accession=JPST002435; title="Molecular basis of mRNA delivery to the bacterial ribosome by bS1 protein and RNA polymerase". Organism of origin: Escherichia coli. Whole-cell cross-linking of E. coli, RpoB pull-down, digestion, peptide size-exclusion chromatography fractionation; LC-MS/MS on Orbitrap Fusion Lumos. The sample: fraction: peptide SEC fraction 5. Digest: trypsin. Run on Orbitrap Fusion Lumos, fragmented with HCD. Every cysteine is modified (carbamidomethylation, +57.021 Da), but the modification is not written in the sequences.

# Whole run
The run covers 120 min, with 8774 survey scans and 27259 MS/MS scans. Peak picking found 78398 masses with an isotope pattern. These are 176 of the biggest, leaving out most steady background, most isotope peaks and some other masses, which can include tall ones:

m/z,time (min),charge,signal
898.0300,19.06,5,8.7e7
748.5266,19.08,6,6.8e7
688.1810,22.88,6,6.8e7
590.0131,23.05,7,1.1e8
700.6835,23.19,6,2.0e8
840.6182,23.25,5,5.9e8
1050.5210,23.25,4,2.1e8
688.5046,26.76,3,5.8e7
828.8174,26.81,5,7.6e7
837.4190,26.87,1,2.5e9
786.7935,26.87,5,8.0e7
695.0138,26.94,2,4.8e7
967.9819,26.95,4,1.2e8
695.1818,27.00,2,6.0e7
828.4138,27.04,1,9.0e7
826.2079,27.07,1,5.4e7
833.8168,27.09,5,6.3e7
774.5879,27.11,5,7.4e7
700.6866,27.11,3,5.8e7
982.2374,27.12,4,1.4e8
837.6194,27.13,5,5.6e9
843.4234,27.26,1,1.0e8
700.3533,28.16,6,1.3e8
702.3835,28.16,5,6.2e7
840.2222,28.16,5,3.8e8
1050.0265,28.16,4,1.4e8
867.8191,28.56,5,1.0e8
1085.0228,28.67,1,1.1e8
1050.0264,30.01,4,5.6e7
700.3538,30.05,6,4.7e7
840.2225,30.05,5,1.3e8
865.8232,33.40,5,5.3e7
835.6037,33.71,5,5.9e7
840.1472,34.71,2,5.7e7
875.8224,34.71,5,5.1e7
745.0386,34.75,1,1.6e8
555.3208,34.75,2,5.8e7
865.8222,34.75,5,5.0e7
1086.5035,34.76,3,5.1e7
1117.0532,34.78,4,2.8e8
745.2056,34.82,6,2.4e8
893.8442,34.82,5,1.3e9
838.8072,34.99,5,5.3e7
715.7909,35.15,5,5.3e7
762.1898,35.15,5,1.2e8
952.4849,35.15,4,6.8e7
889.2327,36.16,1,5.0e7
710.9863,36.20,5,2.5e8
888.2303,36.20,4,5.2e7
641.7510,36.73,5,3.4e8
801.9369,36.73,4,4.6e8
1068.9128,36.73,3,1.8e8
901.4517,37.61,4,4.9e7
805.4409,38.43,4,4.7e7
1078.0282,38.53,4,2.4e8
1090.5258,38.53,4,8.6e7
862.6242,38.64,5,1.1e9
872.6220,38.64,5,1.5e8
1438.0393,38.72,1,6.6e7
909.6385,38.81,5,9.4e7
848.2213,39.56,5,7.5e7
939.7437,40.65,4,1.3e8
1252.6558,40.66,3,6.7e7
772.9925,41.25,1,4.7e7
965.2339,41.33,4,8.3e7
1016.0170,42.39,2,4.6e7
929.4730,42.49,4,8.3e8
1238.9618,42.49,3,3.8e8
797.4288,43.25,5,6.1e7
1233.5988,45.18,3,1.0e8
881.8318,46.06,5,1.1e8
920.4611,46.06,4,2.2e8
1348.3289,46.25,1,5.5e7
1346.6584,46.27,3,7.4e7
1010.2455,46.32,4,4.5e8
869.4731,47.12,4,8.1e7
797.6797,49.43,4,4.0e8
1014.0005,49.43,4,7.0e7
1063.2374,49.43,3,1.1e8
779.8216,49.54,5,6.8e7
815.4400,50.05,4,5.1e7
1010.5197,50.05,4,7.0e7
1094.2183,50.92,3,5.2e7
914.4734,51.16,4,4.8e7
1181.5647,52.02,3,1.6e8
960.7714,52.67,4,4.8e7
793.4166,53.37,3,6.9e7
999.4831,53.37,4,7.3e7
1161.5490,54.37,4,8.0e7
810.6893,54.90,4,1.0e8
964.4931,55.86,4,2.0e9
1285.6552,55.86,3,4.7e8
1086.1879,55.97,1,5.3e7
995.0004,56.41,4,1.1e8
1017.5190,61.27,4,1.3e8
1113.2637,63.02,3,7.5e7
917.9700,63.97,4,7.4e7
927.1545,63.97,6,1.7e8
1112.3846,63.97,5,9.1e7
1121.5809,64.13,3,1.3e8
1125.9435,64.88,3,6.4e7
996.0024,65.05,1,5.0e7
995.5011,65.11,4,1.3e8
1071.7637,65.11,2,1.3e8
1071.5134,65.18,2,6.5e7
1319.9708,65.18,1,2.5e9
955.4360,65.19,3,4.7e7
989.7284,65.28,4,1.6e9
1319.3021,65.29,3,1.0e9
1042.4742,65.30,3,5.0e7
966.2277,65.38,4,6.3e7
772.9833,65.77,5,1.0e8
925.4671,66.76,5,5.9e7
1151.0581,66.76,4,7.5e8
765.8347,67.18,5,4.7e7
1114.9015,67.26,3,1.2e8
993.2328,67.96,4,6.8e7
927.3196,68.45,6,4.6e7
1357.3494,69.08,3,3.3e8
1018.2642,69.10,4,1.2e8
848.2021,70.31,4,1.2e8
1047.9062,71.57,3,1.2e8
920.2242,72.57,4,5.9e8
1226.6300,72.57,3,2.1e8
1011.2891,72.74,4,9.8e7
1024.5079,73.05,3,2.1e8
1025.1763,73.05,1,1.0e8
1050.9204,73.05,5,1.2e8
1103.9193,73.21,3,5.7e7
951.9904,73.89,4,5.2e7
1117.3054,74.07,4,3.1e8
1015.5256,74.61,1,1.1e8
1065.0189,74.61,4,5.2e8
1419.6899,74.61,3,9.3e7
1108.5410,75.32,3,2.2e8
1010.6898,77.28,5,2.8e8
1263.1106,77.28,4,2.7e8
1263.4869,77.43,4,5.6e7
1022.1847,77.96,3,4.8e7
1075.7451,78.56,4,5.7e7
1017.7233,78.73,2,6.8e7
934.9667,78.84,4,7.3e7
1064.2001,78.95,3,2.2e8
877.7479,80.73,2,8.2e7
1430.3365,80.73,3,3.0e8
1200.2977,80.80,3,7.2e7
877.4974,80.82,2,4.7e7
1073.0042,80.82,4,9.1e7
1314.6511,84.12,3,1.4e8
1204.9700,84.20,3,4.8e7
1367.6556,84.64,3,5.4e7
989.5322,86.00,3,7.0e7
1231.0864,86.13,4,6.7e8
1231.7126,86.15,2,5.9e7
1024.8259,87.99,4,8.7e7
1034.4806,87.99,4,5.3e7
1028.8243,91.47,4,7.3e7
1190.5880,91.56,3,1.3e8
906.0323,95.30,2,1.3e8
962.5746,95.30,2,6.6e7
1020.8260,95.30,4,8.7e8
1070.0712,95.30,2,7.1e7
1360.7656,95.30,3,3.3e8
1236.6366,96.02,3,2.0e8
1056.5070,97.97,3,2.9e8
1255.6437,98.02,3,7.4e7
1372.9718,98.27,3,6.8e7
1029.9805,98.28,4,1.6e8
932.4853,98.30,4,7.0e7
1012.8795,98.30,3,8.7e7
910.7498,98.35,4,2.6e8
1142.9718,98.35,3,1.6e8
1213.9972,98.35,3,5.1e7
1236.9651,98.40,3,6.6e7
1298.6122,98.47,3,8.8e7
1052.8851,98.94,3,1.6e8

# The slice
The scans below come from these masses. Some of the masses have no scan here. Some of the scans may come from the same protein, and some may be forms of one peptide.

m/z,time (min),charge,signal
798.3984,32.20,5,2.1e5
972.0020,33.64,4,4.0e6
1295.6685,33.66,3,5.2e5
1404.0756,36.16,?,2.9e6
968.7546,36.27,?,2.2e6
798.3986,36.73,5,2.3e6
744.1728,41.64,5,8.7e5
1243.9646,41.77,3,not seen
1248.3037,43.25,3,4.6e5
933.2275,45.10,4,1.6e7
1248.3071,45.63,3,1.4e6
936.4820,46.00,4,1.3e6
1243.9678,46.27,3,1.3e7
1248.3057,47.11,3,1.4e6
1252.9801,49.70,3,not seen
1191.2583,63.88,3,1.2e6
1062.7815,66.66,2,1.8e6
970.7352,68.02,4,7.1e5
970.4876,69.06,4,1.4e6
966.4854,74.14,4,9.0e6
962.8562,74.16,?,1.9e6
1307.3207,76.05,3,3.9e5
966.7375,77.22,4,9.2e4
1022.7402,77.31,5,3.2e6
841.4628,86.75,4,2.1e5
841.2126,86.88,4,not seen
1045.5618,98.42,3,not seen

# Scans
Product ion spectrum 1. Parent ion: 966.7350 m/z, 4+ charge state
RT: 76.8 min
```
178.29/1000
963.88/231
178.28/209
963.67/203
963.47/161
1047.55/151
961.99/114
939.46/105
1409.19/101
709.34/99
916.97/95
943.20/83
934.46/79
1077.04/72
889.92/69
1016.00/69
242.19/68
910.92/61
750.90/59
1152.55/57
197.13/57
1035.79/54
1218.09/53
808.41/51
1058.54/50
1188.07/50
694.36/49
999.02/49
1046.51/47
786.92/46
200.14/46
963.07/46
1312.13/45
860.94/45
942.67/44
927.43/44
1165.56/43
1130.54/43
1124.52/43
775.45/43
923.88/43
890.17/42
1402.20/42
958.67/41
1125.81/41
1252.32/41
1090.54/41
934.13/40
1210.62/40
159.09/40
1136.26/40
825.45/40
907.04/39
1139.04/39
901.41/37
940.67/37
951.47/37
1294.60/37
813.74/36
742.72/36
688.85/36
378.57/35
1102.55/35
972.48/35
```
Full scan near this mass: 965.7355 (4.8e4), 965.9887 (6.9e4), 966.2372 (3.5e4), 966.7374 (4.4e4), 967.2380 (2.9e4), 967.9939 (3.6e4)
Ions assigned: 1047.55 -> b10, 961.99 -> precursor-H2O++++, 939.46 -> y26+++, 709.34 -> y6, 916.97 -> b17++, 934.46 -> b9, 1016.00 -> y19++, 750.90 -> b14++, 808.41 -> y7, 159.09 -> imm(W), 901.41 -> y17-NH3++
Shortlist:
#1 AVHPLTGEEIPVWAANFVLMEYGTGAVMAVPGHDQR isolated at M+1 (confidence 0.50)
#2 AVHPLTGEEIPVWAAN(+0.98)FVLMEYGTGAVMAVPGHDQR (confidence 0.10)
Either deamidation, or the instrument picked a heavier isotope.
Source protein: Leucine--tRNA ligase (leuS, P07813), if the peptide is right

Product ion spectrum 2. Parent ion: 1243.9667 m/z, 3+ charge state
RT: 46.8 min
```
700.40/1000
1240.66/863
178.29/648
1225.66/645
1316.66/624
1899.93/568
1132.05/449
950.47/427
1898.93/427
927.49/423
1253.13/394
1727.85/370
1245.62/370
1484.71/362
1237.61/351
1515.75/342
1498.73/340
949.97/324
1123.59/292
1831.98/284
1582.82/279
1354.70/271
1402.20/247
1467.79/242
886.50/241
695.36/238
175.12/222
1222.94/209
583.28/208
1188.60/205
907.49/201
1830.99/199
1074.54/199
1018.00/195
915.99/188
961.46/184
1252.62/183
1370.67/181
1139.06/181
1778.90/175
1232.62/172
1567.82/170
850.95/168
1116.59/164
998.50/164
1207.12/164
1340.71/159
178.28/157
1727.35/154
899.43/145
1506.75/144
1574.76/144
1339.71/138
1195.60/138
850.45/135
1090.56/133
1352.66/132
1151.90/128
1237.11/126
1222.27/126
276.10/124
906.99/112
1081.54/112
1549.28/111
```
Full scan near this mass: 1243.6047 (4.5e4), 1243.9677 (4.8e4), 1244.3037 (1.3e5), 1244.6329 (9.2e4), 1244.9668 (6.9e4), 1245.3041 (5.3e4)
Ions assigned: 1316.66 -> y11, 1899.93 -> y16 isotope, 950.47 -> y16++ isotope, 1898.93 -> y16, 927.49 -> y8, 949.97 -> y16++, 1831.98 -> b19 isotope, 695.36 -> b15++, 175.12 -> y1, 583.28 -> internal PVEEQ, 907.49 -> b19-NH3++, 1830.99 -> b19, 915.99 -> b19++, 850.95 -> b18-NH3++, 1207.12 -> b24++, 850.45 -> b18-H2O++, 1090.56 -> y9, 1352.66 -> y23++, 906.99 -> b19-H2O++
Shortlist:
#1 KGGVNVAAGTGISNYINTIPVEEQPEYPGNLELER isolated at M+1 (confidence 0.55)
Source protein: Pyruvate dehydrogenase E1 component (aceE, P0AFG9), if the peptide is right

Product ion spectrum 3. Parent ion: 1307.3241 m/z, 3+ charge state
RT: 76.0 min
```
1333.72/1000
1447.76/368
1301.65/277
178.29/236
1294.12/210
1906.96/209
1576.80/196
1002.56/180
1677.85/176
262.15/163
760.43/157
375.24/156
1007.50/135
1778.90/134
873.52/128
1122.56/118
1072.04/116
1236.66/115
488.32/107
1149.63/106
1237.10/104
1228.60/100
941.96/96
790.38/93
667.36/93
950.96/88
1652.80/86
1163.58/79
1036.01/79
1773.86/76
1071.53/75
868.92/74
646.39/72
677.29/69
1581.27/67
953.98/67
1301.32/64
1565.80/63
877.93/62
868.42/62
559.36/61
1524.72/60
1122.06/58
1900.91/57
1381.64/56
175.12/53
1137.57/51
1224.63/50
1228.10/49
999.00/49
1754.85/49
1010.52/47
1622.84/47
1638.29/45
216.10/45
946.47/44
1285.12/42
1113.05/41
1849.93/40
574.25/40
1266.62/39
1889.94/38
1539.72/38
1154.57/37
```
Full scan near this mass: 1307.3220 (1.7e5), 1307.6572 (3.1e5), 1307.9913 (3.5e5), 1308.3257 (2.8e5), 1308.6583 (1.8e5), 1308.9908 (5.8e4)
Ions assigned: 1333.72 -> y12, 1447.76 -> y13, 1301.65 -> precursor-NH3+++, 1294.12 -> b24++, 1906.96 -> y18, 1576.80 -> y14, 1002.56 -> y9, 1677.85 -> y15, 262.15 -> y2, 760.43 -> y7, 375.24 -> y3, 1007.50 -> b18++, 1778.90 -> y16, 873.52 -> y8, 1122.56 -> b21++ isotope, 1072.04 -> b20++ isotope, 1236.66 -> y11, 488.32 -> y4, 1149.63 -> y10, 1237.10 -> b23++, 1228.60 -> b23-NH3++, 941.96 -> b17-H2O++, 790.38 -> b7, 667.36 -> y12++, 950.96 -> b17++, 1652.80 -> b15, 1163.58 -> b22-H2O++, 1036.01 -> b19++, 1071.53 -> b20++, 868.92 -> b16-H2O++ isotope, 646.39 -> y6, 677.29 -> b6, 953.98 -> y18++, 1301.32 -> precursor-H2O+++, 1565.80 -> y29++, 868.42 -> b16-H2O++, 559.36 -> y5, 1122.06 -> b21++, 1900.91 -> b17, 1381.64 -> b12, 175.12 -> y1, 1137.57 -> b10, 1228.10 -> b23-H2O++, 999.00 -> b18-NH3++, 1010.52 -> y19++, 216.10 -> b2, 1285.12 -> b24-H2O++, 1113.05 -> b21-H2O++, 1849.93 -> y17, 1266.62 -> b11, 1889.94 -> y18-NH3, 1539.72 -> b14
Shortlist:
#1 SQQDAFLPHIEDGTITFIGATTENPSFELNSALLSR (confidence 0.99)
Source protein: Replication-associated recombination protein A (rarA, P0AAZ6)

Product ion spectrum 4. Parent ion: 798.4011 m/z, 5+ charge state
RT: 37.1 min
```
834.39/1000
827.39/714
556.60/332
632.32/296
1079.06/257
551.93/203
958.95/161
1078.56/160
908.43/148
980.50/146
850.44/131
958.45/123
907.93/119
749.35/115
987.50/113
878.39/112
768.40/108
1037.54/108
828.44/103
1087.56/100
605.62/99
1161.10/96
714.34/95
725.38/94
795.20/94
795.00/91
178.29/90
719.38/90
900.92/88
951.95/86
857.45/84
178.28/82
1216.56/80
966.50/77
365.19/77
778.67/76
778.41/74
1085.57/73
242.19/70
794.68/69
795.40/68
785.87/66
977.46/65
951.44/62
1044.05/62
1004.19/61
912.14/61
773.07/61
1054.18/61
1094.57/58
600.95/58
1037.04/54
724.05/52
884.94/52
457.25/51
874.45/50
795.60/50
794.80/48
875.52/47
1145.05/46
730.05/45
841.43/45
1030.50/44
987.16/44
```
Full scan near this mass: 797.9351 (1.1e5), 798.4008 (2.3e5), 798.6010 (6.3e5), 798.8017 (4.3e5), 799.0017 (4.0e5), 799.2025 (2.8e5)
Ions assigned: 834.39 -> y14++, 556.60 -> y14+++, 632.32 -> b5, 1079.06 -> b19-NH3++, 958.95 -> y16++ isotope, 1078.56 -> b19-H2O++, 908.43 -> y15++ isotope, 980.50 -> b17++, 850.44 -> b15++, 958.45 -> y16++, 907.93 -> y15++, 1037.54 -> b18++ isotope, 828.44 -> b7, 1087.56 -> b19++, 605.62 -> y15+++, 1161.10 -> b20++, 714.34 -> y12++, 725.38 -> b19+++, 795.20 -> precursor-NH3^5 isotope, 795.00 -> precursor-NH3^5, 719.38 -> internal PYITFP, 1216.56 -> b11, 365.19 -> b6++, 242.19 -> internal KL, 795.40 -> precursor-NH3^5 2nd isotope, 785.87 -> y13++, 1054.18 -> y27+++, 1037.04 -> b18++, 795.60 -> precursor-NH3^5 3rd isotope, 794.80 -> precursor-H2O^5, 1145.05 -> y19++, 841.43 -> b15-H2O++, 1030.50 -> b9
Shortlist:
#1 DRFNVPVSDADIEKLPYITFPE(+14.02)GSEEHTYLHAQR (confidence 0.30)
Source protein: Pyruvate dehydrogenase E1 component (aceE, P0AFG9), if the peptide is right

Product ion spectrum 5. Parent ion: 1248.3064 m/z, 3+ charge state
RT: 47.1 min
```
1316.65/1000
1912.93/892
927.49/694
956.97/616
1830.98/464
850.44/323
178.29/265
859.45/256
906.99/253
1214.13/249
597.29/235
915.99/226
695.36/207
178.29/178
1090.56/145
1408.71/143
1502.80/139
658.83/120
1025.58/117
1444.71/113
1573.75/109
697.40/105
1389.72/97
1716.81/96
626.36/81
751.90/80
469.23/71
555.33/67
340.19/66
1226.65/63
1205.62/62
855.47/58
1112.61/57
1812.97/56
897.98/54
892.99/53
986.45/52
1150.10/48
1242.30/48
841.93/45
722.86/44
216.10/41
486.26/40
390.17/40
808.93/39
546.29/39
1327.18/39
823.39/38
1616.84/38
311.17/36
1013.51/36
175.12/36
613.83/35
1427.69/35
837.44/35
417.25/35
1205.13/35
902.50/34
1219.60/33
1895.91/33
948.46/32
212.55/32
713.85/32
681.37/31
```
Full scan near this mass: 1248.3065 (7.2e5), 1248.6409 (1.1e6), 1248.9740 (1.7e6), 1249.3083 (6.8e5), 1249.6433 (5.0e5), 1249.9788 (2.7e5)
Ions assigned: 1316.65 -> y11, 1912.93 -> y16, 927.49 -> y8, 956.97 -> y16++, 1830.98 -> b19, 850.44 -> b18-H2O++, 859.45 -> b18++, 906.99 -> b19-H2O++, 1214.13 -> b24++, 597.29 -> internal PVE(+14.02)EQ, 915.99 -> b19++, 695.36 -> b15++, 1090.56 -> y9, 1408.71 -> b27++, 1502.80 -> b16, 658.83 -> y11++, 1025.58 -> b12, 1444.71 -> y12, 1573.75 -> y13, 697.40 -> b8, 1389.72 -> b15, 1716.81 -> y14, 626.36 -> b7, 751.90 -> b16++, 469.23 -> internal PVE(+14.02)E, 555.33 -> b6, 340.19 -> internal PVE(+14.02), 1226.65 -> b14, 1205.62 -> b24-NH3++, 855.47 -> b10, 1112.61 -> b13, 1812.97 -> b19-H2O, 1150.10 -> b23++, 1242.30 -> precursor-H2O+++, 722.86 -> y12++, 216.10 -> internal NT, 390.17 -> internal PEY, 808.93 -> b17++, 546.29 -> y4, 1327.18 -> b26++, 1616.84 -> b17, 1013.51 -> y17++, 175.12 -> y1, 613.83 -> b14++, 1427.69 -> y12-NH3, 417.25 -> y3, 1205.13 -> b24-H2O++, 1219.60 -> y10, 1895.91 -> y16-NH3, 948.46 -> y16-NH3++, 713.85 -> y12-H2O++
Shortlist:
#1 KGGVNVAAGTGISNYINTIPVE(+14.02)EQPEYPGNLELER (confidence 0.85)
Source protein: Pyruvate dehydrogenase E1 component (aceE, P0AFG9)

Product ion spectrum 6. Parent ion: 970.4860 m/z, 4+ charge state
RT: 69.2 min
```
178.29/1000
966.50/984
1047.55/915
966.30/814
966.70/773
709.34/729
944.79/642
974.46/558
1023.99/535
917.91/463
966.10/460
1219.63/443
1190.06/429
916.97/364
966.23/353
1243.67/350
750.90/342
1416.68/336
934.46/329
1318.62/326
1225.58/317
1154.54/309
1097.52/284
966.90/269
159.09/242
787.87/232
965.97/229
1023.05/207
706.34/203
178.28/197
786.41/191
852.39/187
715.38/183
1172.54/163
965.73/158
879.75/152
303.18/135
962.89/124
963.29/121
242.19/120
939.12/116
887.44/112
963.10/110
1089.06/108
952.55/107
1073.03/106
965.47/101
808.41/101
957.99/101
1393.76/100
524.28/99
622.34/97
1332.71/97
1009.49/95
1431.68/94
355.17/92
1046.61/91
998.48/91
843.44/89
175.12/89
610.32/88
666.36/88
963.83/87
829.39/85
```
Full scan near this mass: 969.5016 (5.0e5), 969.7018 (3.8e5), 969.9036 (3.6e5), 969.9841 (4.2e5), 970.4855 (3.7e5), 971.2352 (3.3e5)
Ions assigned: 966.50 -> b18++, 1047.55 -> b10, 709.34 -> y6, 944.79 -> y26+++, 974.46 -> y18++, 1023.99 -> y19++, 917.91 -> y17++, 1190.06 -> y22++, 916.97 -> b17++, 966.23 -> precursor-NH3++++, 1243.67 -> b12, 750.90 -> b14++, 1416.68 -> y26++, 934.46 -> b9, 1318.62 -> y24++, 1225.58 -> y23++, 1154.54 -> y21++, 1097.52 -> y20++, 159.09 -> imm(W), 787.87 -> y15++, 965.97 -> precursor-H2O++++, 1023.05 -> b19++, 706.34 -> y14++, 786.41 -> b15++, 852.39 -> y16++, 715.38 -> b13++, 303.18 -> y2, 808.41 -> y7, 957.99 -> b18-NH3++, 524.28 -> b10++, 622.34 -> b12++, 355.17 -> y6++, 843.44 -> b16++, 175.12 -> y1
Shortlist:
#1 AVHPLTGEEIPVWAANFVLMEYGTGAVM(+15.99)AVPGHDQR (confidence 0.90)
Source protein: Leucine--tRNA ligase (leuS, P07813)

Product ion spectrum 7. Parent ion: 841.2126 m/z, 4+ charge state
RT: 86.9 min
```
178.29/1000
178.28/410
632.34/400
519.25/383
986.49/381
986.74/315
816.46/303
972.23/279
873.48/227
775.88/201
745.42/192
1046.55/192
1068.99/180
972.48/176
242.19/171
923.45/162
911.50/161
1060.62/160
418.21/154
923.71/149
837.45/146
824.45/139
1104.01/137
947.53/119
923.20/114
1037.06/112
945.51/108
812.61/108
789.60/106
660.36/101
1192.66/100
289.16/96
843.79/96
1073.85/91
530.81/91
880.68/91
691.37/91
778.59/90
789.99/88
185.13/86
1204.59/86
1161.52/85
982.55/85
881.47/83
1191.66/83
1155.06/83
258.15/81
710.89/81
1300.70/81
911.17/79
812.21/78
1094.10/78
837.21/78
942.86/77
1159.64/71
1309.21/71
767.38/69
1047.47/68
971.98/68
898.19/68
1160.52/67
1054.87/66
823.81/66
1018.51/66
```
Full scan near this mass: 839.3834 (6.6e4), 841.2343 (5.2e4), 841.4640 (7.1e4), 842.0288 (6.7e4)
Ions assigned: 632.34 -> y5, 519.25 -> y4, 816.46 -> y7, 745.42 -> y6, 1046.55 -> y9, 1060.62 -> b11, 418.21 -> y3, 824.45 -> b16++, 947.53 -> b10, 945.51 -> y8, 660.36 -> b13++, 1192.66 -> b12 isotope, 289.16 -> y2, 530.81 -> b11++, 881.47 -> b17++, 1191.66 -> b12, 258.15 -> b3, 710.89 -> b14++, 1300.70 -> b25-NH3++, 1159.64 -> y10, 1309.21 -> b25++
Shortlist:
#1 VGTLPSHLAALMQTNINVQTLLTEAILTENR (confidence 0.99)
Source protein: Alpha-galactosidase (melA, P06720)

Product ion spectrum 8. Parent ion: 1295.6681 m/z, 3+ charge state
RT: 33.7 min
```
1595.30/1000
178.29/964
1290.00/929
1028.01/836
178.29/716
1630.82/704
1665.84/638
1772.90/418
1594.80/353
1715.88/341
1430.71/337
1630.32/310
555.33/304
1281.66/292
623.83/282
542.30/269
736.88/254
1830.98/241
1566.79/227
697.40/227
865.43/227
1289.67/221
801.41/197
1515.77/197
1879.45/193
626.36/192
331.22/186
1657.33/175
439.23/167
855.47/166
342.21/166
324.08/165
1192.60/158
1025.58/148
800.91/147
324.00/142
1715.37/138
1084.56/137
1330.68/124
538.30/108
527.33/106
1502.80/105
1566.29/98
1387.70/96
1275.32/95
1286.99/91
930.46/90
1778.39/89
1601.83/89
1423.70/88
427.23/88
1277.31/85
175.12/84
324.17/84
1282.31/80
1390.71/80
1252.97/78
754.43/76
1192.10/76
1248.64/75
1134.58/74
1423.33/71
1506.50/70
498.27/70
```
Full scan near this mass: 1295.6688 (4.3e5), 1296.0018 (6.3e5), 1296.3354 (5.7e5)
Compared with scan 5, this peptide measures about 142.09 Da heavier. Shared peaks include that scan's b6, b7, b8, b10, b12, b16, b19 and y1. Shifted by that mass, divided by the ion's charge: scan 5's y16++ to 1028.01 (y17++ here), y17++ to 1084.56 (y18++ here).
Ions assigned: 1595.30 -> y28++ isotope, 1290.00 -> precursor-NH3+++, 1028.01 -> y17++, 1630.82 -> y29++ isotope, 1665.84 -> y30++, 1594.80 -> y28++, 1715.88 -> y31++ isotope, 1430.71 -> y24++, 1630.32 -> y29++, 555.33 -> b6, 623.83 -> y10++, 542.30 -> y9++, 736.88 -> y12++, 1830.98 -> b19, 1566.79 -> y27++ isotope, 697.40 -> b8, 865.43 -> y14++, 1289.67 -> precursor-H2O+++, 801.41 -> y13++ isotope, 1515.77 -> y26++, 626.36 -> b7, 331.22 -> y2, 1657.33 -> y30-NH3++, 439.23 -> b5-NH3, 855.47 -> b10, 342.21 -> b4, 1192.60 -> y20++ isotope, 1025.58 -> b12, 800.91 -> y13++, 1715.37 -> y31++, 1084.56 -> y18++, 538.30 -> b6-NH3, 527.33 -> a6, 1502.80 -> b16, 1566.29 -> y27++, 175.12 -> y1, 1252.97 -> y35+++, 754.43 -> b9, 1192.10 -> y20++, 1248.64 -> y21++, 1134.58 -> b23-NH3++
Shortlist:
#1 KGGVNVAAGTGISNYINTIPVEEQPEYPGNLELERR (confidence 0.99)
Source protein: Pyruvate dehydrogenase E1 component (aceE, P0AFG9)

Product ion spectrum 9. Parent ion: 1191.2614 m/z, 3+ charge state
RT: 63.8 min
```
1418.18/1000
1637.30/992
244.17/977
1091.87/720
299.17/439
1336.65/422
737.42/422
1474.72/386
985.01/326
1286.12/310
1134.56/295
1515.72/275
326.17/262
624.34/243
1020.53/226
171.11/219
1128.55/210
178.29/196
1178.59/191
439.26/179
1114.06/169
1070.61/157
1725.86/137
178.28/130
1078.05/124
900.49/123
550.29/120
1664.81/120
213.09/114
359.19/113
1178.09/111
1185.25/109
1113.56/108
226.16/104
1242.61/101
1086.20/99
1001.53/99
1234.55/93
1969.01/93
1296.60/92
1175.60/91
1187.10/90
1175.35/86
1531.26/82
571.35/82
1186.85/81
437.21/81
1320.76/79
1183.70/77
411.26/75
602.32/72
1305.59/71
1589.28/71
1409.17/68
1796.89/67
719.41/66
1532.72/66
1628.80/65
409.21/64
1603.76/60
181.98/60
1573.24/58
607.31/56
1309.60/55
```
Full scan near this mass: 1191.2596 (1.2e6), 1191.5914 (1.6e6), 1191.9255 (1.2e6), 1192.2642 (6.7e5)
Ions assigned: 1418.18 -> y25++, 1637.30 -> y29++, 244.17 -> y2, 1091.87 -> y29+++, 299.17 -> b3, 1336.65 -> b24++, 737.42 -> b7, 1474.72 -> y26++, 985.01 -> y17++, 1286.12 -> y23++, 1134.56 -> y30+++, 326.17 -> internal PDL, 624.34 -> b6, 1020.53 -> y18++, 171.11 -> b2, 1178.59 -> y21++ isotope, 439.26 -> internal PDLI, 1114.06 -> y20++ isotope, 1070.61 -> y10, 1078.05 -> y19++, 900.49 -> b8, 1664.81 -> b30++, 213.09 -> internal PD, 359.19 -> y3, 1178.09 -> y21++, 1185.25 -> precursor-H2O+++, 1113.56 -> y20++, 226.16 -> y2-H2O, 1242.61 -> y22++, 1001.53 -> b9, 1969.01 -> y17, 1531.26 -> y27++, 571.35 -> y5, 1320.76 -> y12, 1183.70 -> y11, 602.32 -> internal PDLIY, 1409.17 -> y25-H2O++, 719.41 -> b7-H2O, 1532.72 -> b14, 1628.80 -> y29-NH3++, 1603.76 -> b15, 607.31 -> b6-NH3
Shortlist:
#1 GIQPDLIYTSEEADAPQYMEHLGIETVLVDPK (confidence 0.99)
Source protein: Trifunctional NAD biosynthesis/regulator protein NadR (nadR, P27278)

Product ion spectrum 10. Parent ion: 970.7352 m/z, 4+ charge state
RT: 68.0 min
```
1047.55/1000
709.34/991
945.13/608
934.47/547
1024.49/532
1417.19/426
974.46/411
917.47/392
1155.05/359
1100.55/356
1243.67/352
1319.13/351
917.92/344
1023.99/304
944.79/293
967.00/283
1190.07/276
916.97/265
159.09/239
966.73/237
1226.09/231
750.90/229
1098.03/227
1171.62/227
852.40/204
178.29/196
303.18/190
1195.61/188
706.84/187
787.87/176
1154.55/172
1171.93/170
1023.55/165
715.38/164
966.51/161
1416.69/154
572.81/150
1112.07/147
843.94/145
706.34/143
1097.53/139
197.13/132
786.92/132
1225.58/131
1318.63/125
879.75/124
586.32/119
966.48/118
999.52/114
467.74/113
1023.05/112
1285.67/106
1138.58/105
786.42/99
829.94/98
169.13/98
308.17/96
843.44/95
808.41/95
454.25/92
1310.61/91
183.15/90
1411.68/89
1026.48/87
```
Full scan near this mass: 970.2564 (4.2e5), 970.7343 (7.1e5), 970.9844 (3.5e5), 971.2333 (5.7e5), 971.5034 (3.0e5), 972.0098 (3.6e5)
Ions assigned: 1047.55 -> b10, 709.34 -> y6, 945.13 -> y26+++ isotope, 934.47 -> b9, 1024.49 -> y19++ isotope, 1417.19 -> y26++ isotope, 974.46 -> y18++, 917.47 -> b17++ isotope, 1155.05 -> y21++ isotope, 1243.67 -> b12, 1319.13 -> y24++ isotope, 917.92 -> y17++, 1023.99 -> y19++, 944.79 -> y26+++, 967.00 -> b18++ isotope, 1190.07 -> y22++, 916.97 -> b17++, 159.09 -> imm(W), 1226.09 -> y23++ isotope, 750.90 -> b14++, 1098.03 -> y20++ isotope, 852.40 -> y16++, 303.18 -> y2, 706.84 -> y14++ isotope, 787.87 -> y15++, 1154.55 -> y21++, 1023.55 -> b19++ isotope, 715.38 -> b13++, 966.51 -> b18++, 1416.69 -> y26++, 572.81 -> b11++, 843.94 -> b16++ isotope, 706.34 -> y14++, 1097.53 -> y20++, 197.13 -> internal PV, 786.92 -> b15++ isotope, 1225.58 -> y23++, 1318.63 -> y24++, 467.74 -> b9++, 1023.05 -> b19++, 786.42 -> b15++, 169.13 -> internal PV-CO, 308.17 -> b3, 843.44 -> b16++, 808.41 -> y7, 454.25 -> internal PVWA, 1411.68 -> y14, 1026.48 -> y9
Shortlist:
#1 AVHPLTGEEIPVWAANFVLMEYGTGAVM(+15.99)AVPGHDQR isolated at M+1 (confidence 0.90)
Source protein: Leucine--tRNA ligase (leuS, P07813)

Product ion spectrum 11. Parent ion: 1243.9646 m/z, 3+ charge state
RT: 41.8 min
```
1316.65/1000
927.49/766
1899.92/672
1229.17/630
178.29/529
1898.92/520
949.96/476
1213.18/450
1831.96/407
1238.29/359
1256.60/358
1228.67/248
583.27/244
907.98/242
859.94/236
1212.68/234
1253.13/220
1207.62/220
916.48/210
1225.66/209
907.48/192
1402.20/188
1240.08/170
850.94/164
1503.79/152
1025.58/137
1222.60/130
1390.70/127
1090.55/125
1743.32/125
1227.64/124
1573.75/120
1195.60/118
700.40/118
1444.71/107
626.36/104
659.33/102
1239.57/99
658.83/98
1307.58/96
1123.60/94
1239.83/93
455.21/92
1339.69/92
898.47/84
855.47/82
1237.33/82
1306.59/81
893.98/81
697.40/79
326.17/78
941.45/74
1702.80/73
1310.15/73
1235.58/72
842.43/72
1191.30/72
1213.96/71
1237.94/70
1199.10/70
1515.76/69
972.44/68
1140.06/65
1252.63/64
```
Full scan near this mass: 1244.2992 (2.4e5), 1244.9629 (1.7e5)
Compared with scan 5, the neutral mass is about 13.03 Da lighter. The peaks in common include that scan's b10, b12, y8, y9, y11, y11++, y12 and y13. Shifted by that mass, divided by the ion's charge: scan 5's b24++ to 1207.62, b27++ to 1402.20.
Ions assigned: 1316.65 -> y11, 927.49 -> y8, 1899.92 -> y16 isotope, 1898.92 -> y16, 949.96 -> y16++, 1831.96 -> b19, 1238.29 -> precursor-NH3+++, 583.27 -> internal PVEEQ, 907.98 -> b19-NH3++, 859.94 -> b18++, 1207.62 -> b24++, 916.48 -> b19++, 907.48 -> b19-H2O++, 1402.20 -> b27++, 850.94 -> b18-H2O++, 1503.79 -> b16, 1025.58 -> b12, 1390.70 -> b15, 1090.55 -> y9, 1227.64 -> b14, 1573.75 -> y13, 1444.71 -> y12, 626.36 -> b7, 659.33 -> y11++ isotope, 658.83 -> y11++, 455.21 -> internal PVEE, 855.47 -> b10, 697.40 -> b8, 326.17 -> internal PVE, 941.45 -> y16-NH3++, 1702.80 -> y14, 1199.10 -> b24-NH3++
Shortlist:
#1 KGGVNVAAGTGISN(+0.98)YINTIPVEEQPEYPGNLELER (confidence 0.90)
Source protein: Pyruvate dehydrogenase E1 component (aceE, P0AFG9)

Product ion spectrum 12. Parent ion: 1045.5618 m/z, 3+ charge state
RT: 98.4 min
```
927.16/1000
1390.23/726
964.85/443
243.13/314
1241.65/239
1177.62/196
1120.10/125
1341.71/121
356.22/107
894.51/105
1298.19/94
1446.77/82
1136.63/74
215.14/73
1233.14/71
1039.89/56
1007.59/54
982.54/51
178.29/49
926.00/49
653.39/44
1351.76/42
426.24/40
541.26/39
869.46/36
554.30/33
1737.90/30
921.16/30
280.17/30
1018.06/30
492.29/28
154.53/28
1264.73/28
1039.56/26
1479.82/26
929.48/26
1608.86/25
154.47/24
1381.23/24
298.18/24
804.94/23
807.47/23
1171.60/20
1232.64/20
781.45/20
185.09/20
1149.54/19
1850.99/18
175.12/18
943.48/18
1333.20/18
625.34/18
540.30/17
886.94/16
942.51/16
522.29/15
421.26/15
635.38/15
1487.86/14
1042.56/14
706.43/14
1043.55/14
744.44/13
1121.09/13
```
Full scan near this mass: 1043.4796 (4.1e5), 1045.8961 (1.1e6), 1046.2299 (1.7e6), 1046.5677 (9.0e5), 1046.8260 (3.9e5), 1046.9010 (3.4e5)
Ions assigned: 927.16 -> y25+++, 1390.23 -> y25++, 964.85 -> y26+++, 243.13 -> b2, 1241.65 -> y22++, 1177.62 -> y21++, 1120.10 -> y20++, 1341.71 -> y24++, 356.22 -> b3, 894.51 -> y8, 1298.19 -> y23++, 1446.77 -> y26++, 1136.63 -> y10, 215.14 -> a2, 1233.14 -> y22-NH3++, 1039.89 -> precursor-NH3+++, 1007.59 -> y9, 982.54 -> y17++, 926.00 -> y16++, 653.39 -> b6, 1351.76 -> y12, 426.24 -> internal PSLQ, 541.26 -> internal PSLQD, 869.46 -> y15++, 1737.90 -> y15, 280.17 -> internal LPS-H2O, 1018.06 -> y18++, 492.29 -> y4, 1264.73 -> y11, 1039.56 -> precursor-H2O+++, 1479.82 -> y13, 1608.86 -> y14, 1381.23 -> y25-H2O++, 298.18 -> internal LPS, 804.94 -> y14++, 807.47 -> y7, 1171.60 -> b11, 1232.64 -> y22-H2O++, 781.45 -> b7, 185.09 -> internal PS, 1850.99 -> y16, 175.12 -> y1, 1333.20 -> y24-NH3++, 540.30 -> b5, 522.29 -> b5-H2O, 421.26 -> y3, 635.38 -> b6-H2O, 706.43 -> y6, 1043.55 -> b9, 1121.09 -> b20++
Shortlist:
#1 LELPSLQDFGALLEEQSKEISTTIAFVR (confidence 0.99)
Source protein: Pyruvate dehydrogenase E1 component (aceE, P0AFG9)

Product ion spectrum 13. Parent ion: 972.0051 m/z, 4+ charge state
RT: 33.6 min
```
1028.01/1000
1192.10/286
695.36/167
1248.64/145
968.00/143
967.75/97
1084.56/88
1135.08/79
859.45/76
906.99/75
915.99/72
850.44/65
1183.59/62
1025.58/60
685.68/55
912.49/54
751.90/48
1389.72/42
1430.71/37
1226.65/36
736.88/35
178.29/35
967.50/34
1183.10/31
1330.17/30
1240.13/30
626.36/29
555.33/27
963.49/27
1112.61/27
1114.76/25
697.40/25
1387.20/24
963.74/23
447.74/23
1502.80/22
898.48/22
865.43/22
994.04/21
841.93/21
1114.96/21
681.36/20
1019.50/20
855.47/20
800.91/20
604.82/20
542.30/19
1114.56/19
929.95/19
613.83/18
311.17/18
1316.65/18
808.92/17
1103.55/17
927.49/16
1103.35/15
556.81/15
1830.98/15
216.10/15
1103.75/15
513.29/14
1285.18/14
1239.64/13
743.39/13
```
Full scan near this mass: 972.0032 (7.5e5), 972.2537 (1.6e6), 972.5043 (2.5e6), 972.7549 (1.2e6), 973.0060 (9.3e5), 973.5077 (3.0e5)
The same neutral mass as scan 8, at another charge and at about the same time. Shared peaks include that scan's y12++, y13++, y14++, y17++, y18++, y20++, y21++ and y24++.
Ions assigned: 1028.01 -> y17++, 1192.10 -> y20++, 695.36 -> b15++, 1248.64 -> y21++, 968.00 -> precursor-NH3++++ isotope, 967.75 -> precursor-NH3++++, 1084.56 -> y18++, 1135.08 -> y19++, 859.45 -> b18++, 906.99 -> b19-H2O++, 915.99 -> b19++, 850.44 -> b18-H2O++, 1183.59 -> y20-NH3++, 1025.58 -> b12, 685.68 -> y17+++, 912.49 -> b11, 751.90 -> b16++, 1389.72 -> b15, 1430.71 -> y24++, 1226.65 -> b14, 736.88 -> y12++, 967.50 -> precursor-H2O++++, 1183.10 -> y20-H2O++, 1330.17 -> y22++, 1240.13 -> y21-NH3++, 626.36 -> b7, 555.33 -> b6, 1112.61 -> b13, 697.40 -> b8, 1387.20 -> y23++, 447.74 -> b11-H2O++, 1502.80 -> b16, 865.43 -> y14++, 1019.50 -> y17-NH3++, 855.47 -> b10, 800.91 -> y13++, 604.82 -> b14-H2O++, 542.30 -> y9++, 929.95 -> y15++, 613.83 -> b14++, 808.92 -> b17++, 556.81 -> b13++, 1830.98 -> b19, 216.10 -> internal NT, 513.29 -> b12++, 1239.64 -> y21-H2O++, 743.39 -> b16-NH3++
Shortlist:
#1 KGGVNVAAGTGISNYINTIPVEEQPEYPGNLELERR (confidence 0.99)
Source protein: Pyruvate dehydrogenase E1 component (aceE, P0AFG9)

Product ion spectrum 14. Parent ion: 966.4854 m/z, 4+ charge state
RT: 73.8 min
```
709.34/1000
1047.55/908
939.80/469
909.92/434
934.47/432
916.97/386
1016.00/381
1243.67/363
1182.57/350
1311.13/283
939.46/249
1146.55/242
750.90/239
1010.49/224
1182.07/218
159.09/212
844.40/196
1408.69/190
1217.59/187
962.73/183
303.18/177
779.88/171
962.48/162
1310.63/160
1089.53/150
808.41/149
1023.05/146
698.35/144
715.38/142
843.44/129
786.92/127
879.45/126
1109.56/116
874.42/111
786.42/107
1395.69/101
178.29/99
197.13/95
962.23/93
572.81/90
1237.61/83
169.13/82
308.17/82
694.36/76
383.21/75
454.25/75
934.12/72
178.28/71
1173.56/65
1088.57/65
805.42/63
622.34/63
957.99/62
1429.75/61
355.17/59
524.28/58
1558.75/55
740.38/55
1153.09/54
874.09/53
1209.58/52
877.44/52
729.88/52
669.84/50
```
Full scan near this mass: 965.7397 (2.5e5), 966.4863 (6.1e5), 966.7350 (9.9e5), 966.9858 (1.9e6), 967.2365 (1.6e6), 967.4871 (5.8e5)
Relative to scan 6, this peptide measures about 16.00 Da lighter. Shared peaks include that scan's b15++, b16++, b17++, b19++, y2, y6, y6++ and y7. Shifted by that mass, divided by the ion's charge: scan 6's y14++ to 698.35, y15++ to 779.88, y16++ to 844.40, y17++ to 909.92, y19++ to 1016.00.
Ions assigned: 709.34 -> y6, 1047.55 -> b10, 939.80 -> y26+++ isotope, 909.92 -> y17++, 934.47 -> b9, 916.97 -> b17++, 1016.00 -> y19++, 1243.67 -> b12, 1182.57 -> y22++ isotope, 1311.13 -> y24++ isotope, 939.46 -> y26+++, 1146.55 -> y21++, 750.90 -> b14++, 1010.49 -> y9, 1182.07 -> y22++, 159.09 -> imm(W), 844.40 -> y16++, 1408.69 -> y26++, 1217.59 -> y23++, 962.73 -> precursor-NH3++++ 2nd isotope, 303.18 -> y2, 779.88 -> y15++, 962.48 -> precursor-NH3++++ isotope, 1310.63 -> y24++, 1089.53 -> y20++, 808.41 -> y7, 1023.05 -> b19++, 698.35 -> y14++, 715.38 -> b13++, 843.44 -> b16++, 786.92 -> b15++ isotope, 879.45 -> y8, 1109.56 -> y10, 874.42 -> y24+++ isotope, 786.42 -> b15++, 1395.69 -> y14, 197.13 -> internal PV, 962.23 -> precursor-NH3++++, 572.81 -> b11++, 1237.61 -> y12, 169.13 -> internal PV-CO, 308.17 -> b3, 383.21 -> internal PVW, 454.25 -> internal PVWA, 1173.56 -> y22-NH3++, 1088.57 -> b20++, 805.42 -> b8, 622.34 -> b12++, 957.99 -> b18-NH3++, 1429.75 -> b13, 355.17 -> y6++, 524.28 -> b10++, 1558.75 -> y15, 1153.09 -> b21++, 874.09 -> y24+++, 669.84 -> y13++
Shortlist:
#1 AVHPLTGEEIPVWAANFVLMEYGTGAVMAVPGHDQR (confidence 0.99)
Source protein: Leucine--tRNA ligase (leuS, P07813)

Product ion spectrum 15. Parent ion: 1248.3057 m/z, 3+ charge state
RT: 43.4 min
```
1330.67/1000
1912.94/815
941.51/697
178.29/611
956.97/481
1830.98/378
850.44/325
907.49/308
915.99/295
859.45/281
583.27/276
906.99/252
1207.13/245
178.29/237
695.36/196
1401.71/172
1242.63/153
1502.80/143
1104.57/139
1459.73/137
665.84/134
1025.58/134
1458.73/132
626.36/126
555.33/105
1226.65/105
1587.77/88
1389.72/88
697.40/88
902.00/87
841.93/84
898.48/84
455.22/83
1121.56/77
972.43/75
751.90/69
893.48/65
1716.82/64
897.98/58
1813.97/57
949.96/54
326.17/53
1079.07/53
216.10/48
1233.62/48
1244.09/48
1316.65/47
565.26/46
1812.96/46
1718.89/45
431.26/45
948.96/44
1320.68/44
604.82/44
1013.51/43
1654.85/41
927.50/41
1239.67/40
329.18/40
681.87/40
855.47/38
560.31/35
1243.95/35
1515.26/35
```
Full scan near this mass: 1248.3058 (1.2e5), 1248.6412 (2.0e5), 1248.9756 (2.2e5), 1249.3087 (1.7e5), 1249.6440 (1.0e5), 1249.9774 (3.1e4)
Same precursor as scan 5, but 4 min earlier. A modification may sit on another residue here, which would move the fragments between the two sites. Shared peaks include that scan's b16++, b18++, b19, b19++, y14, y16, y16++ and y17++.
Ions assigned: 1330.67 -> y11, 1912.94 -> y16, 941.51 -> y8, 956.97 -> y16++, 1830.98 -> b19, 850.44 -> b18-H2O++, 907.49 -> b19-NH3++, 915.99 -> b19++, 859.45 -> b18++, 583.27 -> internal PVEEQ, 906.99 -> b19-H2O++, 1207.13 -> b24++, 695.36 -> b15++, 1401.71 -> b27++, 1242.63 -> precursor-NH3+++, 1502.80 -> b16, 1104.57 -> y9, 1459.73 -> y12 isotope, 665.84 -> y11++, 1025.58 -> b12, 1458.73 -> y12, 626.36 -> b7, 555.33 -> b6, 1226.65 -> b14, 1587.77 -> y13, 1389.72 -> b15, 697.40 -> b8, 455.22 -> internal PVEE, 751.90 -> b16++, 1716.82 -> y14, 1813.97 -> b19-H2O isotope, 326.17 -> internal PVE, 216.10 -> internal NT, 1233.62 -> y10, 1812.96 -> b19-H2O, 431.26 -> y3, 604.82 -> b14-H2O++, 1013.51 -> y17++, 329.18 -> internal INT, 855.47 -> b10, 560.31 -> y4, 1515.26 -> y27-NH3++
Shortlist:
#1 KGGVNVAAGTGISNYINTIPVEEQPEYPGNLELE(+14.02)R (confidence 0.80)
Source protein: Pyruvate dehydrogenase E1 component (aceE, P0AFG9), if the peptide is right

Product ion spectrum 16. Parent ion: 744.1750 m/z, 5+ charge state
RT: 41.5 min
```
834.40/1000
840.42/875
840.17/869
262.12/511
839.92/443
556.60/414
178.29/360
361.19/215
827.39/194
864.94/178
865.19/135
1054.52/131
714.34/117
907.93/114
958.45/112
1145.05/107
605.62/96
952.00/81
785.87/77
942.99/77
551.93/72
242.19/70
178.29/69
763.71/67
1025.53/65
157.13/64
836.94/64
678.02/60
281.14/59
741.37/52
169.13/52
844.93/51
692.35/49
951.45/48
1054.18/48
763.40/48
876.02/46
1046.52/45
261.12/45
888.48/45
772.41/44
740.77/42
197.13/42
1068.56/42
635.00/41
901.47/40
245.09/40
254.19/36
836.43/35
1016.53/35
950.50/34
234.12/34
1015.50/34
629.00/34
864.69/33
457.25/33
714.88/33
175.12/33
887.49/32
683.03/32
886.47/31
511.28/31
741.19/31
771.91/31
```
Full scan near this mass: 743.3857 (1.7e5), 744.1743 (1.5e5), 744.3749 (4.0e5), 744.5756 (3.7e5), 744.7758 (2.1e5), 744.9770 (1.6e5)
Ions assigned: 834.40 -> y14++, 262.12 -> b2, 556.60 -> y14+++, 361.19 -> b3, 1054.52 -> y27+++ isotope, 714.34 -> y12++, 907.93 -> y15++, 958.45 -> y16++, 1145.05 -> y19++, 605.62 -> y15+++, 952.00 -> b17++, 785.87 -> y13++, 942.99 -> b17-H2O++, 242.19 -> internal KL, 763.71 -> y19+++, 1025.53 -> y8, 169.13 -> internal VP-CO, 844.93 -> b15++, 1054.18 -> y27+++, 763.40 -> b14++, 261.12 -> internal PY, 888.48 -> y7, 740.77 -> precursor-NH3^5, 197.13 -> internal VP, 901.47 -> b16++, 245.09 -> b2-NH3, 1016.53 -> b18-H2O++, 234.12 -> a2, 714.88 -> b13++, 175.12 -> y1, 511.28 -> y4
Shortlist:
#1 FNVPVSDADIEKLPYITFPE(+14.02)GSEEHTYLHAQR (confidence 0.35)
Source protein: Pyruvate dehydrogenase E1 component (aceE, P0AFG9), if the peptide is right

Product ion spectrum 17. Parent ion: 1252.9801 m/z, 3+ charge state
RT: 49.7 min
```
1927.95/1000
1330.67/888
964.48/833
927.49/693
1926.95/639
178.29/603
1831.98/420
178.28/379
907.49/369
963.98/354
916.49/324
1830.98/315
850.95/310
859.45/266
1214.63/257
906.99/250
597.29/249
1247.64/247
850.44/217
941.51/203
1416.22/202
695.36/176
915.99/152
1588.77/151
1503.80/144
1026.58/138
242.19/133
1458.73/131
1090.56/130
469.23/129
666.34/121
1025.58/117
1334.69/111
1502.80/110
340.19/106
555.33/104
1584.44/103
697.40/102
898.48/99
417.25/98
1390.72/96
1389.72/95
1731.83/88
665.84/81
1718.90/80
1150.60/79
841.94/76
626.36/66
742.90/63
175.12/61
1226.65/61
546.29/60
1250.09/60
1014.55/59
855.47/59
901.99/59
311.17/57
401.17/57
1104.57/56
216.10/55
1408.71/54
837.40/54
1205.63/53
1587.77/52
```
Against scan 5, this peptide measures about 14.02 Da heavier. The peaks in common include scan 5's b18++, b19, b19++, y1, y3, y4, y8 and y9. Moved by the same mass, divided by the ion's charge: that scan's y11 to 1330.67, y11++ to 665.84, y12 to 1458.73, y13 to 1587.77, y16 to 1926.95.
Ions assigned: 1927.95 -> y16 isotope, 1330.67 -> y11, 927.49 -> y8, 1926.95 -> y16, 1831.98 -> b19 isotope, 907.49 -> b19-H2O++ isotope, 963.98 -> y16++, 916.49 -> b19++ isotope, 1830.98 -> b19, 850.95 -> b18-H2O++ isotope, 859.45 -> b18++, 906.99 -> b19-H2O++, 597.29 -> internal PVE(+14.02)EQ, 850.44 -> b18-H2O++, 695.36 -> b15++, 915.99 -> b19++, 1503.80 -> b16 isotope, 1026.58 -> b12 isotope, 1458.73 -> y12, 1090.56 -> y9, 469.23 -> internal PVE(+14.02)E, 666.34 -> y11++ isotope, 1025.58 -> b12, 1502.80 -> b16, 340.19 -> internal PVE(+14.02), 555.33 -> b6, 697.40 -> b8, 417.25 -> y3, 1390.72 -> b15 isotope, 1389.72 -> b15, 665.84 -> y11++, 626.36 -> b7, 742.90 -> b16-H2O++, 175.12 -> y1, 1226.65 -> b14, 546.29 -> y4, 855.47 -> b10, 401.17 -> internal E(+14.02)EQ, 216.10 -> internal NT, 1205.63 -> b24-NH3++, 1587.77 -> y13
Shortlist:
#1 KGGVNVAAGTGISNYINTIPVE(+14.02)EQPE(+14.02)YPGNLELER (confidence 0.80)
#2 KGGVNVAAGTGISNYINTIPVEE(+14.02)QPE(+14.02)YPGNLELER (confidence 0.05)
The fragments leave the site open.
Source protein: Pyruvate dehydrogenase E1 component (aceE, P0AFG9)

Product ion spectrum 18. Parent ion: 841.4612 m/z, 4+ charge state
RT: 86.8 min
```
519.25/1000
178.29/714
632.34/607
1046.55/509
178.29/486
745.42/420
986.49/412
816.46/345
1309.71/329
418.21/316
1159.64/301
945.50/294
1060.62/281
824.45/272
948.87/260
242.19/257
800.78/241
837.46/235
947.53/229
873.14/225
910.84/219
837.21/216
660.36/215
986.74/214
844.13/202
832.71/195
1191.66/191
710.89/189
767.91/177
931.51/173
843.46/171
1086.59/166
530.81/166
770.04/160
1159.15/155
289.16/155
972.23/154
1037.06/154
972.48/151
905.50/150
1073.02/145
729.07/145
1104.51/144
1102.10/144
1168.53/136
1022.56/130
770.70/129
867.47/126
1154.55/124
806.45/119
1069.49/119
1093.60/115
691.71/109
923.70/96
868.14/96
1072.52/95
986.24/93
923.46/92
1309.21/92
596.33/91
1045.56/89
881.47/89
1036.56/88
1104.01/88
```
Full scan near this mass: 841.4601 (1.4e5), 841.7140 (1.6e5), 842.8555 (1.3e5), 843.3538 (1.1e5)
Ions assigned: 519.25 -> y4, 632.34 -> y5, 1046.55 -> y9, 745.42 -> y6, 816.46 -> y7, 1309.71 -> b25++ isotope, 418.21 -> y3, 1159.64 -> y10, 945.50 -> y8, 1060.62 -> b11, 824.45 -> b16++, 947.53 -> b10, 660.36 -> b13++, 1191.66 -> b12, 710.89 -> b14++, 767.91 -> b15++, 530.81 -> b11++, 289.16 -> y2, 1037.06 -> b20-NH3++, 1102.10 -> b21++, 1093.60 -> b21-NH3++, 1309.21 -> b25++, 596.33 -> b12++, 1045.56 -> b20++, 881.47 -> b17++, 1036.56 -> b20-H2O++
Shortlist:
#1 VGTLPSHLAALMQTNINVQTLLTEAILTENR isolated at M+1 (confidence 0.90)
Source protein: Alpha-galactosidase (melA, P06720)

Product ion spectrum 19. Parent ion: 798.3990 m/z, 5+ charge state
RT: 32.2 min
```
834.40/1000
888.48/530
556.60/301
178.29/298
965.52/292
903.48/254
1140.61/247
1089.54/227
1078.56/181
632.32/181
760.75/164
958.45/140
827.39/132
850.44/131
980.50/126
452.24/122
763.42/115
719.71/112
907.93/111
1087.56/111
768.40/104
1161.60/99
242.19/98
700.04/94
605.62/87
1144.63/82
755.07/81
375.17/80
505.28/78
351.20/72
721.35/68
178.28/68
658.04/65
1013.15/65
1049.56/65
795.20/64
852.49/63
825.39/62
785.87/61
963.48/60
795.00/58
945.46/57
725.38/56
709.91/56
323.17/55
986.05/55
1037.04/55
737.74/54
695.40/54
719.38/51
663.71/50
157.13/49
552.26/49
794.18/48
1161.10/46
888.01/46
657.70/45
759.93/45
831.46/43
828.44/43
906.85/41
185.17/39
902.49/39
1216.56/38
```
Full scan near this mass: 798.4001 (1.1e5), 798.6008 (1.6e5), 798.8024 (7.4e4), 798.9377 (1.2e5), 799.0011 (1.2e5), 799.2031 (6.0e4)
Ions assigned: 834.40 -> y14++, 888.48 -> y7, 556.60 -> y14+++, 1078.56 -> b19-H2O++, 632.32 -> b5, 958.45 -> y16++, 850.44 -> b15++, 980.50 -> b17++, 907.93 -> y15++, 1087.56 -> b19++, 1161.60 -> b20++ isotope, 242.19 -> internal KL, 605.62 -> y15+++, 721.35 -> y12++, 795.20 -> precursor-NH3^5 isotope, 825.39 -> y14-H2O++, 785.87 -> y13++, 795.00 -> precursor-NH3^5, 725.38 -> b19+++, 1037.04 -> b18++, 719.38 -> internal PYITFP, 1161.10 -> b20++, 828.44 -> b7, 1216.56 -> b11
Shortlist:
#1 DRFNVPVSDADIEKLPYITFPEGSE(+14.02)EHTYLHAQR (confidence 0.15)
#2 DRFNVPVSDADIEKLPYITFPEGSEE(+14.02)HTYLHAQR (confidence 0.15)
The fragments leave the site open.
Source protein: Pyruvate dehydrogenase E1 component (aceE, P0AFG9), if the peptide is right

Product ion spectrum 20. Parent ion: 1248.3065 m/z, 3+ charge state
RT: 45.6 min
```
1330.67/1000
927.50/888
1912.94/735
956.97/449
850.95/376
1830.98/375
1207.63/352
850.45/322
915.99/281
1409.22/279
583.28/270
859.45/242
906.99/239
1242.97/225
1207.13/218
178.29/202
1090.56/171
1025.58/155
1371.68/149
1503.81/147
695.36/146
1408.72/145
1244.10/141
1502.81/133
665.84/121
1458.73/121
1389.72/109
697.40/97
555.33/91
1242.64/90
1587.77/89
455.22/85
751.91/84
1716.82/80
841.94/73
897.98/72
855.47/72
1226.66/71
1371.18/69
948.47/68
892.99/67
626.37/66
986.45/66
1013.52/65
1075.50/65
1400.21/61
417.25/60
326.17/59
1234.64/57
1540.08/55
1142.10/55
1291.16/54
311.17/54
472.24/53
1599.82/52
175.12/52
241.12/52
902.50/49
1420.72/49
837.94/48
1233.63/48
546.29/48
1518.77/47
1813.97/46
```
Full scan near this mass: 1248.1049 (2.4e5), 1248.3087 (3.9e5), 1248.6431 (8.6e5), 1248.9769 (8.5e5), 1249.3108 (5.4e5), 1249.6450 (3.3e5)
Same precursor as scan 5. A modification may sit on another residue here, which would move the fragments between the two sites. Shared peaks include that scan's y3, y4, y8, y9, y14, y16, y16++ and y17++.
Ions assigned: 1330.67 -> y11, 927.50 -> y8, 1912.94 -> y16, 956.97 -> y16++, 850.95 -> b18-H2O++ isotope, 1830.98 -> b19, 1207.63 -> b24++ isotope, 850.45 -> b18-H2O++, 915.99 -> b19++, 1409.22 -> b27++ isotope, 583.28 -> internal PVEEQ, 859.45 -> b18++, 906.99 -> b19-H2O++, 1242.97 -> precursor-NH3+++ isotope, 1207.13 -> b24++, 1090.56 -> y9, 1025.58 -> b12, 1503.81 -> b16 isotope, 695.36 -> b15++, 1408.72 -> b27++, 1502.81 -> b16, 665.84 -> y11++, 1458.73 -> y12, 1389.72 -> b15, 697.40 -> b8, 555.33 -> b6, 1242.64 -> precursor-NH3+++, 1587.77 -> y13, 455.22 -> internal PVEE, 751.91 -> b16++, 1716.82 -> y14, 855.47 -> b10, 1226.66 -> b14, 948.47 -> y16-NH3++, 626.37 -> b7, 1013.52 -> y17++, 1400.21 -> b27-NH3++, 417.25 -> y3, 326.17 -> internal PVE, 1599.82 -> b17-NH3, 175.12 -> y1, 241.12 -> internal PE(+14.02), 546.29 -> y4, 1813.97 -> b19-NH3
Shortlist:
#1 KGGVNVAAGTGISNYINTIPVEEQPE(+14.02)YPGNLELER (confidence 0.90)
Source protein: Pyruvate dehydrogenase E1 component (aceE, P0AFG9)

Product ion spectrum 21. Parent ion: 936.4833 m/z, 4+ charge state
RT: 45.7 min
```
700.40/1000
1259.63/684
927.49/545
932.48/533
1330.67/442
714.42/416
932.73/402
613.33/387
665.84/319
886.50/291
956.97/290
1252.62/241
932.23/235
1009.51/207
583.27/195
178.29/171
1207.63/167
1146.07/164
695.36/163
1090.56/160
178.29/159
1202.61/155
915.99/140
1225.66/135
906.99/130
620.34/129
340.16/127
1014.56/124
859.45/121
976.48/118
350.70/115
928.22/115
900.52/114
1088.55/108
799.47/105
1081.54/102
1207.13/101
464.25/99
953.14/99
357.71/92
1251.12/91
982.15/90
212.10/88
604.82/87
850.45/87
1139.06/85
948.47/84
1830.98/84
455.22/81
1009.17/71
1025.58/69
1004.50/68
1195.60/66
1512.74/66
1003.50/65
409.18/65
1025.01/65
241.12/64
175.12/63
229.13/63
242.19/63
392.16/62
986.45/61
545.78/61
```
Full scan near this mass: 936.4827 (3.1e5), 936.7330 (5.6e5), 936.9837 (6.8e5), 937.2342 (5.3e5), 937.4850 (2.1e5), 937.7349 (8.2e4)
Ions assigned: 927.49 -> y8, 932.48 -> precursor-NH3++++ isotope, 1330.67 -> y11, 932.73 -> precursor-NH3++++ 2nd isotope, 665.84 -> y11++, 956.97 -> y16++, 932.23 -> precursor-NH3++++, 583.27 -> internal PVEEQ, 1207.63 -> b24++ isotope, 695.36 -> b15++, 1090.56 -> y9, 915.99 -> b19++, 906.99 -> b19-H2O++, 859.45 -> b18++, 1207.13 -> b24++, 464.25 -> y8++, 604.82 -> b14-H2O++, 850.45 -> b18-H2O++, 1830.98 -> b19, 455.22 -> internal PVEE, 1025.58 -> b12, 1004.50 -> y17-H2O++, 175.12 -> y1, 545.78 -> y9++
Shortlist:
#1 KGGVNVAAGTGISNYINTIPVEEQPE(+14.02)YPGNLELER (confidence 0.40)
Source protein: Pyruvate dehydrogenase E1 component (aceE, P0AFG9), if the peptide is right

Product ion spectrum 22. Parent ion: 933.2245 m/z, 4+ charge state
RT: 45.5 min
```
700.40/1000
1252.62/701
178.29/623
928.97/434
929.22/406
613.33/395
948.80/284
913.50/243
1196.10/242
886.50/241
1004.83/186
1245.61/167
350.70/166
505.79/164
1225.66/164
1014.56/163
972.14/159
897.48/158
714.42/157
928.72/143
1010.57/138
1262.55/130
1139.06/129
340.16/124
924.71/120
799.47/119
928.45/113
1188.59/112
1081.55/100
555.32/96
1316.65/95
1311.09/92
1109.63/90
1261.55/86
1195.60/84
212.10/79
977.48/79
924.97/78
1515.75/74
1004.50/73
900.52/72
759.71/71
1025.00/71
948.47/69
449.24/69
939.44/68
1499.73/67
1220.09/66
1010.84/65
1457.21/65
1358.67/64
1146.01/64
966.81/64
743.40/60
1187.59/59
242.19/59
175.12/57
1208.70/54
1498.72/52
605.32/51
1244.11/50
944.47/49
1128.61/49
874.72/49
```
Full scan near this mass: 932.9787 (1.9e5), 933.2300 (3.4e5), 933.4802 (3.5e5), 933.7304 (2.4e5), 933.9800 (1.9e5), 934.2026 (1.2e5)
Ions assigned: -
Shortlist: unknown

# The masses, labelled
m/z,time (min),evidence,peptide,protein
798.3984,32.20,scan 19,DRFNVPVSDADIEKLPYITFPEGSE(+14.02)EHTYLHAQR (only a guess),"aceE, if the peptide is right"
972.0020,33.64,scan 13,KGGVNVAAGTGISNYINTIPVEEQPEYPGNLELERR,aceE
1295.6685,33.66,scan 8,KGGVNVAAGTGISNYINTIPVEEQPEYPGNLELERR,aceE
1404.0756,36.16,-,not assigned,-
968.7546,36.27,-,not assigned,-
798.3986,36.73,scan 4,DRFNVPVSDADIEKLPYITFPE(+14.02)GSEEHTYLHAQR (only a guess),"aceE, if the peptide is right"
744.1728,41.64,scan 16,FNVPVSDADIEKLPYITFPE(+14.02)GSEEHTYLHAQR (only a guess),"aceE, if the peptide is right"
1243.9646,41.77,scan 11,KGGVNVAAGTGISN(+0.98)YINTIPVEEQPEYPGNLELER,aceE
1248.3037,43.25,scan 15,KGGVNVAAGTGISNYINTIPVEEQPEYPGNLELE(+14.02)R (uncertain),"aceE, if the peptide is right"
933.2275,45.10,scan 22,not assigned,-
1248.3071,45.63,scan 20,KGGVNVAAGTGISNYINTIPVEEQPE(+14.02)YPGNLELER,aceE
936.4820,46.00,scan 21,KGGVNVAAGTGISNYINTIPVEEQPE(+14.02)YPGNLELER (only a guess),"aceE, if the peptide is right"
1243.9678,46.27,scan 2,KGGVNVAAGTGISNYINTIPVEEQPEYPGNLELER isolated at M+1 (uncertain),"aceE, if the peptide is right"
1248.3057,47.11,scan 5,KGGVNVAAGTGISNYINTIPVE(+14.02)EQPEYPGNLELER,aceE
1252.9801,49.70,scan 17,KGGVNVAAGTGISNYINTIPVE(+14.02)EQPE(+14.02)YPGNLELER (site uncertain),aceE
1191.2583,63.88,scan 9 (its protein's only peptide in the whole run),GIQPDLIYTSEEADAPQYMEHLGIETVLVDPK,nadR (rests on one peptide)
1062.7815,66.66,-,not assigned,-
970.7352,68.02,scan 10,AVHPLTGEEIPVWAANFVLMEYGTGAVM(+15.99)AVPGHDQR isolated at M+1,leuS
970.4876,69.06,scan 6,AVHPLTGEEIPVWAANFVLMEYGTGAVM(+15.99)AVPGHDQR,leuS
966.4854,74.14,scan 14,AVHPLTGEEIPVWAANFVLMEYGTGAVMAVPGHDQR,leuS
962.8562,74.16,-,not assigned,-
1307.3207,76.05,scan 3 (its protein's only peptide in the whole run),SQQDAFLPHIEDGTITFIGATTENPSFELNSALLSR,rarA (rests on one peptide)
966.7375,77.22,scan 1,AVHPLTGEEIPVWAANFVLMEYGTGAVMAVPGHDQR isolated at M+1 (only a guess),"leuS, if the peptide is right"
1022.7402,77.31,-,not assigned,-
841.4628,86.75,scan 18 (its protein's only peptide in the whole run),VGTLPSHLAALMQTNINVQTLLTEAILTENR isolated at M+1,melA (rests on one peptide)
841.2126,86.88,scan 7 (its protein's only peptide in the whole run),VGTLPSHLAALMQTNINVQTLLTEAILTENR,melA (rests on one peptide)
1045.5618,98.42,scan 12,LELPSLQDFGALLEEQSKEISTTIAFVR,aceE

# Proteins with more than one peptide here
- Scans 5, 8, 11, 12, 13, 17 and 20: 3 peptides of Pyruvate dehydrogenase E1 component (aceE, P0AFG9). These scans cover residues 46-81 and 474-501 of its 887 residues. Scans 2, 4, 15, 16, 19 and 21 may belong here too.